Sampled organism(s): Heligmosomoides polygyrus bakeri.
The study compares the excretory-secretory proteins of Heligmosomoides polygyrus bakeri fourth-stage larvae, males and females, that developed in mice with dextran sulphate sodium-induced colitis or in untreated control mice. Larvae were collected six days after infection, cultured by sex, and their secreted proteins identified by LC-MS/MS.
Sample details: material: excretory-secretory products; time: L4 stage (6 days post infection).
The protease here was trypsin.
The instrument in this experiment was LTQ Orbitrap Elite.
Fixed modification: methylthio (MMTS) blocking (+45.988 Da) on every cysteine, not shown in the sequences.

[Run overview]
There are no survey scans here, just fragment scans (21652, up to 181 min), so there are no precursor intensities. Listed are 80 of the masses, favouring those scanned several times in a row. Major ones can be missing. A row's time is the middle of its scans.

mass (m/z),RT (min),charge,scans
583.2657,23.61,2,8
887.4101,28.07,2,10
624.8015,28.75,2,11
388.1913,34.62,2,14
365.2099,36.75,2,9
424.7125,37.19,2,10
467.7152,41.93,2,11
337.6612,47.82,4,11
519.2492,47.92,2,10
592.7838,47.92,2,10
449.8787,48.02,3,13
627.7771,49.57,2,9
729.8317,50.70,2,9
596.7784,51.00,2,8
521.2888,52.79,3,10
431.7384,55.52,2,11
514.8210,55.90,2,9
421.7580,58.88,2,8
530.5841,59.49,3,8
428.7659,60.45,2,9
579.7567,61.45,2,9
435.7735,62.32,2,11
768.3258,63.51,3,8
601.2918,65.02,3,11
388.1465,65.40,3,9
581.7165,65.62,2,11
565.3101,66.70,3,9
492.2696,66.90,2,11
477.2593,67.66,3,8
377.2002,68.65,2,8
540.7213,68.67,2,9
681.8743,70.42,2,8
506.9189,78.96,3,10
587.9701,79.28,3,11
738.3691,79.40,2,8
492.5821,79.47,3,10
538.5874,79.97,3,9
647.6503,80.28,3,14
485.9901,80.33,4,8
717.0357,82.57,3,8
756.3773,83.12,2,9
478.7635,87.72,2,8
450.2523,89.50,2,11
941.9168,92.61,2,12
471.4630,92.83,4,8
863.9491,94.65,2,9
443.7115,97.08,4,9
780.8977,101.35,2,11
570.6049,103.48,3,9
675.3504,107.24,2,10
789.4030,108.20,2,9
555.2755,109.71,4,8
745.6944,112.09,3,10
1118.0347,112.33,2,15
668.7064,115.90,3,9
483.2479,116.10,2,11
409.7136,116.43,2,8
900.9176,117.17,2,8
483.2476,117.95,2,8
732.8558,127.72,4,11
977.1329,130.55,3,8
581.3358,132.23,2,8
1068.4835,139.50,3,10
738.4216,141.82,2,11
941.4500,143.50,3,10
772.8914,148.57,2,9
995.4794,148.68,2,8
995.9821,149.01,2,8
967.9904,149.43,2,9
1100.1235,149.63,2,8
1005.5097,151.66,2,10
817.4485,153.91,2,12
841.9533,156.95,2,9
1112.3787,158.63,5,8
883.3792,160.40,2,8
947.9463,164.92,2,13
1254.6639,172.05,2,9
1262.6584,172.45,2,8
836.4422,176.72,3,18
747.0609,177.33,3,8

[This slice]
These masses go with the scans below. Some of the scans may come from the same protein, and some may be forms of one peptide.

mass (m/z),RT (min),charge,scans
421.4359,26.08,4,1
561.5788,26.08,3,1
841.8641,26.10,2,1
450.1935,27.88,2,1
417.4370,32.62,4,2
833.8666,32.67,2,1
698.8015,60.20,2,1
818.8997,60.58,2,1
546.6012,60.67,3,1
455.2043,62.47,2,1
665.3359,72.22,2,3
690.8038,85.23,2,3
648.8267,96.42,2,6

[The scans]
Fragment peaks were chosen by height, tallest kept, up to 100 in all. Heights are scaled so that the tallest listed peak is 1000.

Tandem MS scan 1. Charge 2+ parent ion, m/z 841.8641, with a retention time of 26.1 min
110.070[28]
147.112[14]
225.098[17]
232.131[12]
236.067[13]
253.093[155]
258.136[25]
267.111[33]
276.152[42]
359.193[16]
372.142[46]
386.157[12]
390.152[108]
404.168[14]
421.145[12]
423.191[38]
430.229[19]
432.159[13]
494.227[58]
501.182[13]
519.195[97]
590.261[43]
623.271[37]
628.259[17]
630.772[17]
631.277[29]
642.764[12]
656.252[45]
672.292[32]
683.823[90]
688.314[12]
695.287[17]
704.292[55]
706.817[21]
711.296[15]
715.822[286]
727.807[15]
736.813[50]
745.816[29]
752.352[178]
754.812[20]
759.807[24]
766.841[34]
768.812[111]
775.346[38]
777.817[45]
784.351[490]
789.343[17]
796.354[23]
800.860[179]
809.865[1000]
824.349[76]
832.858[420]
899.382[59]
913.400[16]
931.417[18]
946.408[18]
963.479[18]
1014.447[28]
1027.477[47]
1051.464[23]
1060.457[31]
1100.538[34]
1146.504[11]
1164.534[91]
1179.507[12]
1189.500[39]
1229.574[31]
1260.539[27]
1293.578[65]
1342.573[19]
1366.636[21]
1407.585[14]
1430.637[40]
Best candidate: DHHEHKFEEAM(+15.99)EK, probability 99%
Peaks accounted for: 110.07 immonium H, 147.11 y1+, 225.10 a2+, 253.09 b2+, 267.11 internal HE, 276.15 y2+, 359.19 y3-CH4SO+, 372.14 b3-H2O+, 386.16 internal HHE-H2O, 390.15 b3+, 404.17 internal HHE, 423.19 y3+, 430.23 y4-CH4SO+, 494.23 y4+, 501.18 b4-H2O+, 519.20 b4+, 623.27 y5+, 628.26 a5+, 630.77 b10++, 656.25 b5+, 683.82 y11-CH4SO++, 688.31 y6-CH4SO+, 695.29 b11-H2O++, 704.29 b11++, 706.82 y11-H2O++, 715.82 y11++, 759.81 b12-H2O++, 768.81 b12++, 775.35 y12-H2O++, 784.35 b6+, 809.87 p-CH4SO++, 832.86 p-H2O++, 899.38 y7+, 913.40 b7-H2O+, 931.42 b7+, 963.48 y8-CH4SO+, 1027.48 y8+, 1060.46 b8+, 1100.54 y9-CH4SO+, 1164.53 y9+, 1189.50 b9+, 1229.57 y10-CH4SO+, 1260.54 b10+, 1293.58 y10+, 1366.64 y11-CH4SO+, 1407.59 b11+, 1430.64 y11+

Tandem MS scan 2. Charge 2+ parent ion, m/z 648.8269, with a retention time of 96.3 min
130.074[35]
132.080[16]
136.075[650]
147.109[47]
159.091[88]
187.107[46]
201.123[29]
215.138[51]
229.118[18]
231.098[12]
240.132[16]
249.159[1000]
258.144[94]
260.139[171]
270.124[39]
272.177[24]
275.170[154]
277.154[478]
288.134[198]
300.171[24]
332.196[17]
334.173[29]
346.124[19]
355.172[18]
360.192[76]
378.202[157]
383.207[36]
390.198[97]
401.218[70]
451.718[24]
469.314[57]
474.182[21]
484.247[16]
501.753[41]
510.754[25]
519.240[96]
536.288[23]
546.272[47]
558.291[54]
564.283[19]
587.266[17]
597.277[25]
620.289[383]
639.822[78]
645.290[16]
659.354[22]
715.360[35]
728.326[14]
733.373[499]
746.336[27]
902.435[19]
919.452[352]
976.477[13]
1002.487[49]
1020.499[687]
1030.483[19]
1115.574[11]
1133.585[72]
Best candidate: YLTWLTEDQK, probability 98%
Peaks accounted for: 136.08 immonium Y, 159.09 immonium W, 215.14 internal LT, 231.10 internal TE, 249.16 a2+, 258.14 y2-NH3+, 260.14 internal TW-CO, 270.12 internal TW-H2O, 272.18 internal WL-CO, 275.17 y2+, 277.15 b2+, 288.13 internal TW, 300.17 internal WL, 346.12 internal TED, 360.19 b3-H2O+, 378.20 b3+, 383.21 internal LTW-H2O, 390.20 y3+, 401.22 internal LTW, 451.72 y7-NH3++, 474.18 internal TEDQ, 501.75 y8-H2O++, 510.75 y8++, 519.24 y4+, 536.29 a4+, 546.27 b4-H2O+, 558.29 y9-H2O++, 564.28 b4+, 620.29 y5+, 639.82 p-H2O++, 659.35 b5-H2O+, 715.36 y6-H2O+, 733.37 y6+, 919.45 y7+, 1002.49 y8-H2O+, 1020.50 y8+, 1115.57 y9-H2O+, 1133.59 y9+

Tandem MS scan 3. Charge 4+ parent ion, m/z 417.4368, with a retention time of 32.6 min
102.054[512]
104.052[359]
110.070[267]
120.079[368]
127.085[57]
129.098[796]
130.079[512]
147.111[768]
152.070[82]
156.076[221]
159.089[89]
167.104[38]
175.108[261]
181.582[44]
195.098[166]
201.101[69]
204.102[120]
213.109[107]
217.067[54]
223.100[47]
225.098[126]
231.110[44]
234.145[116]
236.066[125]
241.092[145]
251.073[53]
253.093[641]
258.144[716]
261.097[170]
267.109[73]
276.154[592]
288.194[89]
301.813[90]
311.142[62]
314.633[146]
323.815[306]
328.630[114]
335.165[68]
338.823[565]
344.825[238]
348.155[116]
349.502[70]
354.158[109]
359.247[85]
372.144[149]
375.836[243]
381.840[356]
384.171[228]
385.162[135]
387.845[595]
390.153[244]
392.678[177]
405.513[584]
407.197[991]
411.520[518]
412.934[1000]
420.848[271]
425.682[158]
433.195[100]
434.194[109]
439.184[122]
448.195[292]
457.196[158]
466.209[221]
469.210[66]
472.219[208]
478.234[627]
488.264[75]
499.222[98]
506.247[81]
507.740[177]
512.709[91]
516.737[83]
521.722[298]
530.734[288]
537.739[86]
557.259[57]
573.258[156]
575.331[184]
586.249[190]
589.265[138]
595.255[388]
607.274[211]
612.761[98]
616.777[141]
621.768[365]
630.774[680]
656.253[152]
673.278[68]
Compared with scan 1, the neutral mass is about 16.00 Da lighter. The peaks in common include that scan's b2+, b3+, b5+, b10++, y1+ and y2+. Shifted by that mass: scan 1's y3+ to 407.20, y4+ to 478.23, y5+ to 607.27.
Best candidate: DHHEHKFEEAMEK, probability 99%
Peaks accounted for: 102.05 immonium E, 104.05 immonium M, 110.07 immonium H, 120.08 immonium F, 147.11 y1+, 195.10 y3-H2O++, 204.10 y3++, 225.10 a2+, 231.11 y4-NH3++, 253.09 b2+, 258.14 y2-H2O+, 267.11 internal HE, 276.15 y2+, 311.14 b7+++, 328.63 b5++, 354.16 b8+++, 372.14 b3-H2O+, 390.15 b3+, 392.68 b6++, 407.20 y3+, 412.93 p-H2O++++, 420.85 b10+++, 433.20 y7-H2O++, 466.21 b7++, 472.22 y11+++, 478.23 y4+, 506.25 y8++, 521.72 b8-H2O++, 530.73 b8++, 586.25 b9-H2O++, 589.27 y5-H2O+, 595.26 b9++, 607.27 y5+, 621.77 b10-H2O++, 630.77 b10++, 656.25 b5+

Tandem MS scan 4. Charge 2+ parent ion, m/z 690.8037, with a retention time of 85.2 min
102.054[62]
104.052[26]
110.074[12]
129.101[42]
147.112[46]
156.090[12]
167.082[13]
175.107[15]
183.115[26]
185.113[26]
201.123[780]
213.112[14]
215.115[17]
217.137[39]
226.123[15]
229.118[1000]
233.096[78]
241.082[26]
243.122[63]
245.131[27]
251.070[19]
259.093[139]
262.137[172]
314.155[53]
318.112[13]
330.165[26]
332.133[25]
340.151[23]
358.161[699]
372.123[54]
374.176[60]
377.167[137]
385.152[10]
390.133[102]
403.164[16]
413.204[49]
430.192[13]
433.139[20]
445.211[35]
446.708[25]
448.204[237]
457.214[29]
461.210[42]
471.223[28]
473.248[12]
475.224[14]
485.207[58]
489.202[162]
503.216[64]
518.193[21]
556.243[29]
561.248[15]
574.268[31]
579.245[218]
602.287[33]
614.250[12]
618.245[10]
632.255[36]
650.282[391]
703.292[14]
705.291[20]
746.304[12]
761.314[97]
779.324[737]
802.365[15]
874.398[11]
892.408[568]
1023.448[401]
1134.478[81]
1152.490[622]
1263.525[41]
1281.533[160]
Best candidate: VEEMIEAMADDK, probability 99%
Peaks accounted for: 102.05 immonium E, 104.05 immonium M, 129.10 y1-H2O+, 147.11 y1+, 201.12 a2+, 217.14 internal MI-CO, 229.12 b2+, 241.08 internal EE-H2O, 245.13 internal MI, 259.09 internal EE, 262.14 y2+, 318.11 internal MAD, 330.17 a3+, 340.15 b3-H2O+, 358.16 b3+, 372.12 internal EEM-H2O, 374.18 internal EMI, 377.17 y3+, 390.13 internal EEM, 403.16 internal EAMA, 430.19 y4-H2O+, 433.14 internal MADD, 445.21 internal MIEA, 446.71 y8++, 448.20 y4+, 461.21 a4+, 489.20 b4+, 503.22 internal EEMI, 579.25 y5+, 602.29 b5+, 650.28 y6+, 761.31 y7-H2O+, 779.32 y7+, 802.37 b7+, 874.40 y8-H2O+, 892.41 y8+, 1023.45 y9+, 1134.48 y10-H2O+, 1152.49 y10+, 1263.53 y11-H2O+, 1281.53 y11+

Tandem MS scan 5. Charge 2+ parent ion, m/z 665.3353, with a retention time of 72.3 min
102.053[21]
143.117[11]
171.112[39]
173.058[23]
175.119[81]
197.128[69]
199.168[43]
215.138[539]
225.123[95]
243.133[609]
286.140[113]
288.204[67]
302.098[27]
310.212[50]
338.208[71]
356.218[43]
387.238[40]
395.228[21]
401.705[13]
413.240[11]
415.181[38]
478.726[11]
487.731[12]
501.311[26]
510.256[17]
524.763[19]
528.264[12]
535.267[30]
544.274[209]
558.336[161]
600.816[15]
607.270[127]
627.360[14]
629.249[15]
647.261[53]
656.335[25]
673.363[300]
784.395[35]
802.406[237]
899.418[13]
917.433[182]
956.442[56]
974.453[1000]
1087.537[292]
Best candidate: ELIGDEN(+0.98)GNVIR, probability 99%
Peaks accounted for: 102.05 a1+, 143.12 internal IG-CO, 171.11 internal IG, 173.06 internal GD, 175.12 y1+, 215.14 a2+, 225.12 b2-H2O+, 243.13 b2+, 286.14 internal IGD, 288.20 y2+, 302.10 internal GDE, 338.21 b3-H2O+, 356.22 b3+, 395.23 b4-H2O+, 401.71 y7++, 413.24 b4+, 415.18 internal IGDE, 478.73 y9-H2O++, 487.73 y9++, 501.31 y4+, 510.26 b5-H2O+, 528.26 b5+, 535.27 y10-H2O++, 544.27 y10++, 558.34 y5+, 600.82 y11++, 656.34 p-H2O++, 673.36 y6+, 784.40 y7-H2O+, 802.41 y7+, 899.42 y8-H2O+, 917.43 y8+, 956.44 y9-H2O+, 974.45 y9+, 1087.54 y10+

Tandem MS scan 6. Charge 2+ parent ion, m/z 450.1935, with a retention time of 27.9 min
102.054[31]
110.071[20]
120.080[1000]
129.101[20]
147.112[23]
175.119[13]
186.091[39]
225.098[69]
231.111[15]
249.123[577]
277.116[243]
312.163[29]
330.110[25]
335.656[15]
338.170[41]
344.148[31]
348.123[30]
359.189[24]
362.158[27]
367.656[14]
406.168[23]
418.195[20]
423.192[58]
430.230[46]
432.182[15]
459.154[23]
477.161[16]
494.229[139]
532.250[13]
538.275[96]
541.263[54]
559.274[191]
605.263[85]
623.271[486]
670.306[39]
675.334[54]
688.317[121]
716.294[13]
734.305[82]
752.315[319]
Relative to scan 1, this peptide measures about 783.34 Da lighter. The peaks in common include scan 1's y1+, y3+, y4+ and y5+. Shifted by that mass: scan 1's b8+ to 277.12 (b2+ here).
Best candidate: FEEAM(+15.99)EK, probability 99%
Peaks accounted for: 102.05 immonium E, 120.08 immonium F, 129.10 y1-H2O+, 147.11 y1+, 249.12 a2+, 277.12 b2+, 330.11 internal EAM(+15.99)-H2O, 348.12 internal EAM(+15.99), 367.66 y6-H2O++, 418.20 p-CH4SO++, 423.19 y3+, 430.23 y4-CH4SO+, 494.23 y4+, 559.27 y5-CH4SO+, 605.26 y5-H2O+, 623.27 y5+, 688.32 y6-CH4SO+, 734.31 y6-H2O+, 752.32 y6+

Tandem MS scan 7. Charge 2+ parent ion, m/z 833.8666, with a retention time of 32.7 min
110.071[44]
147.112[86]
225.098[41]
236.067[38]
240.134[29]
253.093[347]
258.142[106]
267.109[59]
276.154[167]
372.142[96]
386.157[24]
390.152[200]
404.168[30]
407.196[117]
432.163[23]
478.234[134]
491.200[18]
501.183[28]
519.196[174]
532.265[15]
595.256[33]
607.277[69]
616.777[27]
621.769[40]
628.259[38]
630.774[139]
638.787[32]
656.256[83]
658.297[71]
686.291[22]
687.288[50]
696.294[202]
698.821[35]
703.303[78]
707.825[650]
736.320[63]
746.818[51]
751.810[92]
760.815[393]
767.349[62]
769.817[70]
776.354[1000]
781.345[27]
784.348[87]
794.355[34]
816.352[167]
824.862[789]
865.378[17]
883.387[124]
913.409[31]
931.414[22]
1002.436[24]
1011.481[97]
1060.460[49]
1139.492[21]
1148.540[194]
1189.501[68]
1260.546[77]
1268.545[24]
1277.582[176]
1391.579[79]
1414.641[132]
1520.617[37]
Same neutral mass as scan 3, at another charge and at about the same time. Recurring here: scan 3's b5+, b9++, b10++, y1+, y2+, y3+, y4+ and y5+.
Best candidate: DHHEHKFEEAMEK, probability 99%
Peaks accounted for: 110.07 immonium H, 147.11 y1+, 225.10 a2+, 253.09 b2+, 258.14 y2-H2O+, 267.11 internal HE, 276.15 y2+, 372.14 b3-H2O+, 386.16 internal HHE-H2O, 390.15 b3+, 404.17 internal HHE, 407.20 y3+, 478.23 y4+, 491.20 a4+, 501.18 b4-H2O+, 519.20 b4+, 532.27 internal HEHK, 595.26 b9++, 607.28 y5+, 621.77 b10-H2O++, 628.26 a5+, 630.77 b10++, 656.26 b5+, 687.29 b11-H2O++, 696.29 b11++, 698.82 y11-H2O++, 707.83 y11++, 736.32 y6+, 751.81 b12-H2O++, 760.82 b12++, 767.35 y12-H2O++, 776.35 y12++, 784.35 b6+, 824.86 p-H2O++, 865.38 y7-H2O+, 883.39 y7+, 913.41 b7-H2O+, 931.41 b7+, 1011.48 y8+, 1060.46 b8+, 1148.54 y9+, 1189.50 b9+, 1260.55 b10+, 1277.58 y10+, 1391.58 b11+, 1414.64 y11+, 1520.62 b12+

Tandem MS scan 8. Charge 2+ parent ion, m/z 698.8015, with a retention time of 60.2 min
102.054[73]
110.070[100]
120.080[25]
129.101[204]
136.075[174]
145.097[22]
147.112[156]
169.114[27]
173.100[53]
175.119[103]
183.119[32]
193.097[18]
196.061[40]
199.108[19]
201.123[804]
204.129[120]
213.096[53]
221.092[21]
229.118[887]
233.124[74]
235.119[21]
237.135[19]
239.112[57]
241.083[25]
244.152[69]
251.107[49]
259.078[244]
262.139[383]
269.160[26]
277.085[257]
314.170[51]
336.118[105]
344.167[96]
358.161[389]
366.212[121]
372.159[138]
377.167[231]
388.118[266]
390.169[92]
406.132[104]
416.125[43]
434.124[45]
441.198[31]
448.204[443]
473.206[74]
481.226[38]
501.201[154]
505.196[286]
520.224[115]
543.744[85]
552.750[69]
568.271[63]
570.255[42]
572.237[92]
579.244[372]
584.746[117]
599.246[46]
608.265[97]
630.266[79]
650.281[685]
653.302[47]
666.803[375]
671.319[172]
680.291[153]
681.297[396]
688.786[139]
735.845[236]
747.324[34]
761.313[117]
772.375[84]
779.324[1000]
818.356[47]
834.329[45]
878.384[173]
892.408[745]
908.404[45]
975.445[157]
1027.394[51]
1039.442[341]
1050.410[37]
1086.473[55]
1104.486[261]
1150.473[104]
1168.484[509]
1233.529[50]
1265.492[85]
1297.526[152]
Relative to scan 4, this peptide measures about 16.00 Da heavier. Shared peaks include that scan's y1+, y2+, y3+, y4+, y5+, y6+, y7+ and y8+. Moved by the same mass: that scan's b4+ to 505.20, b7+ to 818.36, y9+ to 1039.44, y10+ to 1168.48, y11+ to 1297.53.
Best candidate: VEEM(+15.99)IEAMADDK, probability 99%
Peaks accounted for: 102.05 immonium E, 129.10 y1-H2O+, 147.11 y1+, 201.12 a2+, 229.12 b2+, 262.14 y2+, 277.09 internal EM(+15.99), 314.17 internal IEA, 358.16 b3+, 377.17 y3+, 390.17 y7++, 441.20 b4-CH4SO+, 448.20 y4+, 505.20 b4+, 520.22 y9++, 552.75 y10-CH4SO++, 579.24 y5+, 584.75 y10++, 650.28 y6+, 666.80 p-CH4SO++, 747.32 b6+, 761.31 y7-H2O+, 779.32 y7+, 818.36 b7+, 892.41 y8+, 975.45 y9-CH4SO+, 1039.44 y9+, 1104.49 y10-CH4SO+, 1150.47 y10-H2O+, 1168.48 y10+, 1233.53 y11-CH4SO+, 1297.53 y11+

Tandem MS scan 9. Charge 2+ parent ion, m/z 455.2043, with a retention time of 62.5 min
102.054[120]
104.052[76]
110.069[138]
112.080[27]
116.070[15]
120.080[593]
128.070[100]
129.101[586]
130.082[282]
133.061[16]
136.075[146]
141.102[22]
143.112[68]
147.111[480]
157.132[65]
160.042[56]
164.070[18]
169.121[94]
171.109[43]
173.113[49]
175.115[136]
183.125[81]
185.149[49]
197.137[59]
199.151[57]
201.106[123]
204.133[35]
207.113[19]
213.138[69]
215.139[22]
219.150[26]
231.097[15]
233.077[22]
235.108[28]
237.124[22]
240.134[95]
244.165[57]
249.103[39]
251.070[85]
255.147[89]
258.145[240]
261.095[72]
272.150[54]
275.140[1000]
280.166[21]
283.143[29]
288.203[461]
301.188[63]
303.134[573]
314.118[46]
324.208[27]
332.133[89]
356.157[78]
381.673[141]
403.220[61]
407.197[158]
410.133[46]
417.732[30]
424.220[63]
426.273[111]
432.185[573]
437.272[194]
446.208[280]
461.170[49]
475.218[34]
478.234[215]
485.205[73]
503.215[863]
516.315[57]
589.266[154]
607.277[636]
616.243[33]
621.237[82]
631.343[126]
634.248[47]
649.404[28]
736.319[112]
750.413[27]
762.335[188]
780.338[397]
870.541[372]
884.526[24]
Relative to scan 3, this peptide measures about 757.32 Da lighter. Shared peaks include scan 3's y1+, y3+, y4+ and y5+.
Best candidate: (+26.02)-FEEAMEK, probability 85%
Peaks accounted for: 102.05 immonium E, 104.05 immonium M, 120.08 immonium F, 129.10 y1-H2O+, 147.11 y1+, 258.15 y2-H2O+, 275.14 a2+, 303.13 b2+, 407.20 y3+, 461.17 internal EEAM, 475.22 a4+, 478.23 y4+, 485.21 b4-H2O+, 503.22 b4+, 589.27 y5-H2O+, 607.28 y5+, 616.24 b5-H2O+, 736.32 y6+

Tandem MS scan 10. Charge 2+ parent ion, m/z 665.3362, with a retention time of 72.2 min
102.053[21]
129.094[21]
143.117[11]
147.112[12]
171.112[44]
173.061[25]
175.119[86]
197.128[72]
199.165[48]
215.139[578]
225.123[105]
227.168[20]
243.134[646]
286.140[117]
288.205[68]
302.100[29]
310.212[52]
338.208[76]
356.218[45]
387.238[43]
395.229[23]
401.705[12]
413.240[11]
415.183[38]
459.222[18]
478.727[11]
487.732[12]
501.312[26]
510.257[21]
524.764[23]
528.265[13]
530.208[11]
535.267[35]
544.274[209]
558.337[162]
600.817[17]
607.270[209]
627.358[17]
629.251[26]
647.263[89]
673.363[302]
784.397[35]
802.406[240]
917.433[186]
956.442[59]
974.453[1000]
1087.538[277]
The same precursor as scan 5 and at about the same time. Shared peaks include scan 5's y7+, y7++, y8+, y9+, y9++, y10+, y10++ and y11++.
Best candidate: ELIGDEN(+0.98)GNVIR, probability 99%
Peaks accounted for: 102.05 a1+, 143.12 internal IG-CO, 171.11 internal IG, 175.12 y1+, 215.14 a2+, 225.12 b2-H2O+, 243.13 b2+, 286.14 internal IGD, 288.21 y2+, 302.10 internal GDE, 338.21 b3-H2O+, 356.22 b3+, 395.23 b4-H2O+, 401.71 y7++, 413.24 b4+, 415.18 internal IGDE, 459.22 y8++, 478.73 y9-H2O++, 487.73 y9++, 501.31 y4+, 510.26 b5-H2O+, 528.27 b5+, 535.27 y10-H2O++, 544.27 y10++, 558.34 y5+, 600.82 y11++, 673.36 y6+, 784.40 y7-H2O+, 802.41 y7+, 917.43 y8+, 956.44 y9-H2O+, 974.45 y9+, 1087.54 y10+

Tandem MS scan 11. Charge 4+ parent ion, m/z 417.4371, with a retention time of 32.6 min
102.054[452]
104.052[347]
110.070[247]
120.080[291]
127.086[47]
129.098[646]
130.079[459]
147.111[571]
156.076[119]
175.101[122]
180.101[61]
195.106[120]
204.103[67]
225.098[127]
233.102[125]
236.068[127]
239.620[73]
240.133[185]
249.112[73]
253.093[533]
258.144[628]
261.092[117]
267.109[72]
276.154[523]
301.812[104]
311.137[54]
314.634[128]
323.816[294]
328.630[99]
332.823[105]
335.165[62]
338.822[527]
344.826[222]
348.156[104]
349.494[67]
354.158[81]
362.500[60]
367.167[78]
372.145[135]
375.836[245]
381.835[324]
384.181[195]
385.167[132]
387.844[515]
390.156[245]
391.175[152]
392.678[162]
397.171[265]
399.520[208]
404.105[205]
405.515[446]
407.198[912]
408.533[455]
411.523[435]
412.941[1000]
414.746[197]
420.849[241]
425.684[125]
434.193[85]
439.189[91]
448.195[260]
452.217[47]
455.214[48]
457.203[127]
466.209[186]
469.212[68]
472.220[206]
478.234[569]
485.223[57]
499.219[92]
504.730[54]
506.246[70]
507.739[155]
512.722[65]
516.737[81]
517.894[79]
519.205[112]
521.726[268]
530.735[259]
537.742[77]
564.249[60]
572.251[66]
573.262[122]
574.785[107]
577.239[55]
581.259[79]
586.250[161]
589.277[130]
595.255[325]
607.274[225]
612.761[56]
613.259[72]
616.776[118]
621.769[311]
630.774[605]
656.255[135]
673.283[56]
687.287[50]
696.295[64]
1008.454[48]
Same neutral mass as scan 7, at another charge and at about the same time. Shared peaks include scan 7's b9++, b10++, b11++, y1+, y2+, y3+, y4+ and y5+.
Best candidate: DHHEHKFEEAMEK, probability 99%
Peaks accounted for: 102.05 immonium E, 104.05 immonium M, 110.07 immonium H, 120.08 immonium F, 147.11 y1+, 204.10 y3++, 225.10 a2+, 239.62 y4++, 253.09 b2+, 258.14 y2-H2O+, 261.09 internal ME, 267.11 internal HE, 276.15 y2+, 328.63 b5++, 354.16 b8+++, 372.15 b3-H2O+, 390.16 b3+, 392.68 b6++, 397.17 b9+++, 407.20 y3+, 420.85 b10+++, 457.20 b7-H2O++, 466.21 b7++, 472.22 y11+++, 478.23 y4+, 506.25 y8++, 521.73 b8-H2O++, 530.74 b8++, 586.25 b9-H2O++, 595.26 b9++, 607.27 y5+, 621.77 b10-H2O++, 630.77 b10++, 656.26 b5+, 687.29 b11-H2O++, 696.30 b11++

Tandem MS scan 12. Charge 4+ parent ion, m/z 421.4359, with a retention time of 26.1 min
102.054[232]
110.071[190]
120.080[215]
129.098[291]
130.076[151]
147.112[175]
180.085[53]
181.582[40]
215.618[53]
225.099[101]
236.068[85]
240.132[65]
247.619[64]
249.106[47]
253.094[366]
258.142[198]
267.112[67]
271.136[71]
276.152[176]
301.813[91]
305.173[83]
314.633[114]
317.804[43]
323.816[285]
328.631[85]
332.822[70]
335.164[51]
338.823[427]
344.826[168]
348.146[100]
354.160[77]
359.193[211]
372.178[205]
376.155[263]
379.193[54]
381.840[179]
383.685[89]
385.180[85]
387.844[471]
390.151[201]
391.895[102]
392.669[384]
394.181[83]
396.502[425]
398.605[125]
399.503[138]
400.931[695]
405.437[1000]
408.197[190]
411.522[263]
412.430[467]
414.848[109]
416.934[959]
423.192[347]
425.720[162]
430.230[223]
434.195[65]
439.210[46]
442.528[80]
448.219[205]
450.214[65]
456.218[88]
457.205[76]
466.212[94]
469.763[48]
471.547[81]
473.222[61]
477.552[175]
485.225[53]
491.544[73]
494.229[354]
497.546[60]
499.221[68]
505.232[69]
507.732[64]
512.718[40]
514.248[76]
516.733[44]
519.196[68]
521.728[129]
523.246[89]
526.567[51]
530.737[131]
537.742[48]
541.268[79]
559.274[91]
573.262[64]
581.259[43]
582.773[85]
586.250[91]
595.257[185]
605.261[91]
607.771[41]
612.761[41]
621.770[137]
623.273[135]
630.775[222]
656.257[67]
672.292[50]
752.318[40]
Same neutral mass as scan 1, at another charge and at about the same time. Recurring here: scan 1's b4+, b5+, b10++, y1+, y2+, y3+, y4+ and y5+.
Best candidate: DHHEHKFEEAM(+15.99)EK, probability 99%
Peaks accounted for: 102.05 immonium E, 110.07 immonium H, 120.08 immonium F, 147.11 y1+, 215.62 y4-CH4SO++, 225.10 a2+, 247.62 y4++, 253.09 b2+, 258.14 y2-H2O+, 276.15 y2+, 328.63 b5++, 354.16 b8+++, 359.19 y3-CH4SO+, 390.15 b3+, 405.44 p-CH4SO++++, 416.93 p-H2O++++, 423.19 y3+, 430.23 y4-CH4SO+, 457.21 b7-H2O++, 466.21 b7++, 477.55 y11+++, 494.23 y4+, 505.23 y8-H2O++, 514.25 y8++, 519.20 b4+, 521.73 b8-H2O++, 530.74 b8++, 559.27 y5-CH4SO+, 582.77 y9++, 586.25 b9-H2O++, 595.26 b9++, 605.26 y5-H2O+, 621.77 b10-H2O++, 623.27 y5+, 630.78 b10++, 656.26 b5+, 752.32 y6+

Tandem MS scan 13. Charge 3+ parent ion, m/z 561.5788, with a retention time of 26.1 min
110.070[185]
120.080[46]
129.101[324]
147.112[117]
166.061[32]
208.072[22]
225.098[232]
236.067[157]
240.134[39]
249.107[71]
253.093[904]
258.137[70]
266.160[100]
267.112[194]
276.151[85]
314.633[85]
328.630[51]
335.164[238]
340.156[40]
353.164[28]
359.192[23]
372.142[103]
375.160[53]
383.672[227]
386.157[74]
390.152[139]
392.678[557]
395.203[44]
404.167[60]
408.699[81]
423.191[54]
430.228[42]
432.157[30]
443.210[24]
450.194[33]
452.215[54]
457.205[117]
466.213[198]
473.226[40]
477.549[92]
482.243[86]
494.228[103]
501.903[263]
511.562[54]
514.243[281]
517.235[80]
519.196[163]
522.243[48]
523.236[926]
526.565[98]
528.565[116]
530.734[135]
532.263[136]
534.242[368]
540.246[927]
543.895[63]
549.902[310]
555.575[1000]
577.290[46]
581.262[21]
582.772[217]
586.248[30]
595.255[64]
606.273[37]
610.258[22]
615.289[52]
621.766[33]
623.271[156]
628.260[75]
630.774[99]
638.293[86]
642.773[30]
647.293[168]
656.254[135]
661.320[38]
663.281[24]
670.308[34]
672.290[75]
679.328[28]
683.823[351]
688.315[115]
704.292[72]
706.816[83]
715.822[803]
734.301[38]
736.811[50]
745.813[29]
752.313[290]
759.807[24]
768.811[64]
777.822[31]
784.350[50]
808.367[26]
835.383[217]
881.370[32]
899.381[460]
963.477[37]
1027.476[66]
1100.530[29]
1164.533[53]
Same neutral mass as scan 12, in a different charge state and at about the same time. Shared peaks include scan 12's y1+, y3+, y4+, y5+, y6+, y8++, y9++ and y11+++.
Best candidate: DHHEHKFEEAM(+15.99)EK, probability 99%
Peaks accounted for: 110.07 immonium H, 120.08 immonium F, 129.10 y1-H2O+, 147.11 y1+, 225.10 a2+, 253.09 b2+, 266.16 internal HK, 328.63 b5++, 359.19 y3-CH4SO+, 372.14 b3-H2O+, 383.67 b6-H2O++, 386.16 internal HHE-H2O, 390.15 b3+, 392.68 b6++, 395.20 internal EHK, 404.17 internal HHE, 423.19 y3+, 430.23 y4-CH4SO+, 450.19 y7++, 457.21 b7-H2O++, 466.21 b7++, 477.55 y11+++, 482.24 y8-CH4SO++, 494.23 y4+, 514.24 y8++, 519.20 b4+, 523.24 y12+++, 530.73 b8++, 532.26 internal HEHK, 540.25 p-CH4SO+++, 555.58 p-H2O+++, 582.77 y9++, 586.25 b9-H2O++, 595.26 b9++, 615.29 y10-CH4SO++, 621.77 b10-H2O++, 623.27 y5+, 628.26 a5+, 630.77 b10++, 638.29 y10-H2O++, 647.29 y10++, 656.25 b5+, 683.82 y11-CH4SO++, 688.32 y6-CH4SO+, 704.29 b11++, 706.82 y11-H2O++, 715.82 y11++, 734.30 y6-H2O+, 752.31 y6+, 759.81 b12-H2O++, 768.81 b12++, 784.35 b6+, 835.38 y7-CH4SO+, 881.37 y7-H2O+, 899.38 y7+, 963.48 y8-CH4SO+, 1027.48 y8+, 1100.53 y9-CH4SO+, 1164.53 y9+

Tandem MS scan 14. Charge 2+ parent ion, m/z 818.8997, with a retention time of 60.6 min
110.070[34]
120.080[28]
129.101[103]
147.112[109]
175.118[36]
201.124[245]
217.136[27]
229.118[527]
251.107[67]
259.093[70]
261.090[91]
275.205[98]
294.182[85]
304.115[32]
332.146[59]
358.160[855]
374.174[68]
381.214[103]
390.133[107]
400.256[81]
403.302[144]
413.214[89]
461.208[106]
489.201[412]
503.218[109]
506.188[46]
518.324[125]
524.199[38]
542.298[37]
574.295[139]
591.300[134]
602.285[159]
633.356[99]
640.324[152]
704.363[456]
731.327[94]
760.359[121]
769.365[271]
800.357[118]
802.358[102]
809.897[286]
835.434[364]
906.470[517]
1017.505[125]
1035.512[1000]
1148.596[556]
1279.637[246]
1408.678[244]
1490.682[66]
Relative to scan 4, this peptide measures about 256.19 Da heavier. The peaks in common include scan 4's b2+, b3+, b4+, b5+, b7+ and y1+. Moved by the same mass: that scan's y2+ to 518.32 (y4+ here), y3+ to 633.36 (y5+ here), y5+ to 835.43 (y7+ here), y6+ to 906.47 (y8+ here), y7+ to 1035.51 (y9+ here).
Best candidate: VEEMIEAMADDKKK, probability 99%
Peaks accounted for: 129.10 y1-H2O+, 147.11 y1+, 201.12 a2+, 229.12 b2+, 259.09 internal EE, 261.09 internal EM, 275.21 y2+, 358.16 b3+, 374.17 internal EMI, 390.13 internal EEM, 403.30 y3+, 461.21 a4+, 489.20 b4+, 503.22 internal EEMI, 518.32 y4+, 602.29 b5+, 633.36 y5+, 640.32 y11++, 731.33 b6+, 760.36 y13-H2O++, 769.37 y13++, 802.36 b7+, 809.90 p-H2O++, 835.43 y7+, 906.47 y8+, 1017.51 y9-H2O+, 1035.51 y9+, 1148.60 y10+, 1279.64 y11+, 1408.68 y12+, 1490.68 b13+

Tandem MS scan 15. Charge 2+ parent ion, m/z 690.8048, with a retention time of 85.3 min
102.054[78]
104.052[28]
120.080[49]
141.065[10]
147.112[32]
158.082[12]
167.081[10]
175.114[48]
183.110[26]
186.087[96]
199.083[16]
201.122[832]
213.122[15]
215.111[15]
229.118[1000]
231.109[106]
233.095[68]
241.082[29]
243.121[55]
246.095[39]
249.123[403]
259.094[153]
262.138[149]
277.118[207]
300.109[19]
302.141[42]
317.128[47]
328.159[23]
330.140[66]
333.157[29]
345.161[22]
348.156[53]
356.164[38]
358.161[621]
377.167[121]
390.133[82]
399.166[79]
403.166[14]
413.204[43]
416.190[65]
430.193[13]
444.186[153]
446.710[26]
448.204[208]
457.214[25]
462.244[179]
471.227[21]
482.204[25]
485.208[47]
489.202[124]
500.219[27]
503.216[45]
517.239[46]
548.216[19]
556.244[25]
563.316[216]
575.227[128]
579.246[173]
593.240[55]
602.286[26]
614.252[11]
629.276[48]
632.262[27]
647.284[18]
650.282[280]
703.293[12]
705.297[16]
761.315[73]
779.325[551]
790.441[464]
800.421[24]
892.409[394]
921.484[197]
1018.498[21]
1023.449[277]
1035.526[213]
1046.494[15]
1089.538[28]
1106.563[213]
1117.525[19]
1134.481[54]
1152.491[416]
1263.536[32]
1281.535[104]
The same precursor as scan 4 and at about the same time. Shared peaks include that scan's y5+, y6+, y7+, y8+, y8++, y9+, y10+ and y11+.
Best candidate: VEEMIEAMADDK, probability 99%
Peaks accounted for: 102.05 immonium E, 104.05 immonium M, 147.11 y1+, 201.12 a2+, 229.12 b2+, 241.08 internal EE-H2O, 259.09 internal EE, 262.14 y2+, 317.13 y6-NH3++, 358.16 b3+, 377.17 y3+, 390.13 internal EEM, 403.17 internal EAMA, 430.19 y4-H2O+, 446.71 y8++, 448.20 y4+, 489.20 b4+, 503.22 internal EEMI, 579.25 y5+, 602.29 b5+, 650.28 y6+, 761.32 y7-H2O+, 779.33 y7+, 892.41 y8+, 1023.45 y9+, 1134.48 y10-H2O+, 1152.49 y10+, 1281.54 y11+

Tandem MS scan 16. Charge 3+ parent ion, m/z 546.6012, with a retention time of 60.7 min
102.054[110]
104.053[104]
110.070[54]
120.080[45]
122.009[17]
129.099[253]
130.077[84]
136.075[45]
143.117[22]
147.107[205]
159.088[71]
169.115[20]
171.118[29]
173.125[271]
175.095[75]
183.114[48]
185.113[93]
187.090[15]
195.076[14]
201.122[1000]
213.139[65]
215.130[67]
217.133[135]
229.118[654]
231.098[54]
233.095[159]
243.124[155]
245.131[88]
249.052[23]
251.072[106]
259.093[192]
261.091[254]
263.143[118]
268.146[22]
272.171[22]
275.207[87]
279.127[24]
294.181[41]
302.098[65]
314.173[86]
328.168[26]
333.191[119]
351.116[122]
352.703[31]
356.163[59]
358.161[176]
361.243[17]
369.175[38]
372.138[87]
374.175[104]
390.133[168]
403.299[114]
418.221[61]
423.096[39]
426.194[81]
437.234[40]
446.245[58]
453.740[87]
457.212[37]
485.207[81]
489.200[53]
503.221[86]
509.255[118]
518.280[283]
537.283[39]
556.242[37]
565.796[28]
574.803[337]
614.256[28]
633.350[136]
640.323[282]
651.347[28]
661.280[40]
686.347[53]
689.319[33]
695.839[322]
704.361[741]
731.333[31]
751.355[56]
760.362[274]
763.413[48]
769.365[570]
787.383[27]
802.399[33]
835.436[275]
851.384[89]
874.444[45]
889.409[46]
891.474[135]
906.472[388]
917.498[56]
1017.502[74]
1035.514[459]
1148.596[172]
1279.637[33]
Best candidate: VEEMIEAMADDKKK selected as M+1, probability 99%
Peaks accounted for: 102.05 immonium E, 104.05 immonium M, 201.12 a2+, 229.12 b2+, 231.10 internal EE-CO, 233.10 internal EM-CO, 245.13 internal MI, 259.09 internal EE, 261.09 internal EM, 275.21 y2+, 302.10 internal ADD, 314.17 internal IEA, 352.70 y6++, 356.16 internal EMI-H2O, 358.16 b3+, 374.18 internal EMI, 390.13 internal EEM, 403.30 y3+, 418.22 y7++, 453.74 y8++, 489.20 b4+, 509.26 y9-H2O++, 565.80 y10-H2O++, 574.80 y10++, 633.35 y5+, 640.32 y11++, 695.84 y12-H2O++, 731.33 b6+, 760.36 y13-H2O++, 769.37 y13++, 835.44 y7+, 906.47 y8+, 1017.50 y9-H2O+, 1035.51 y9+, 1148.60 y10+, 1279.64 y11+

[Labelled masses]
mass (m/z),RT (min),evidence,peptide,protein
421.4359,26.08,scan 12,DHHEHKFEEAM(+15.99)EK,F-BAR domain-containing protein (A0A3P7ZEG5)
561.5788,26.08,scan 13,DHHEHKFEEAM(+15.99)EK,F-BAR domain-containing protein (A0A3P7ZEG5)
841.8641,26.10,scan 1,DHHEHKFEEAM(+15.99)EK,F-BAR domain-containing protein (A0A3P7ZEG5)
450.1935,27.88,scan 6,FEEAM(+15.99)EK,F-BAR domain-containing protein (A0A3P7ZEG5)
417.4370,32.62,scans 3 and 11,DHHEHKFEEAMEK,F-BAR domain-containing protein (A0A3P7ZEG5)
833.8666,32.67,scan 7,DHHEHKFEEAMEK,F-BAR domain-containing protein (A0A3P7ZEG5)
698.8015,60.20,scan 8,VEEM(+15.99)IEAMADDK,F-BAR domain-containing protein (A0A3P7ZEG5)
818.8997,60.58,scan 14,VEEMIEAMADDKKK,F-BAR domain-containing protein (A0A3P7ZEG5)
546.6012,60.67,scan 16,VEEMIEAMADDKKK selected as M+1,F-BAR domain-containing protein (A0A3P7ZEG5)
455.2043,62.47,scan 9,(+26.02)-FEEAMEK,F-BAR domain-containing protein (A0A3P7ZEG5)
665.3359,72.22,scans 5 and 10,ELIGDEN(+0.98)GNVIR,F-BAR domain-containing protein (A0A3P7ZEG5)
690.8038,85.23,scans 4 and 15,VEEMIEAMADDK,F-BAR domain-containing protein (A0A3P7ZEG5)
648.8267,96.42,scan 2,YLTWLTEDQK,F-BAR domain-containing protein (A0A3P7ZEG5)

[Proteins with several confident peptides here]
- Scans 1, 2, 3, 4, 5, 6, 7, 8, 9, 10, 11, 12, 13, 14, 15 and 16: 6 peptides of F-BAR domain-containing protein (HPBE_LOCUS9834, A0A3P7ZEG5). These scans cover residues 747-758, 774-787 and 810-832 of its 1629 residues.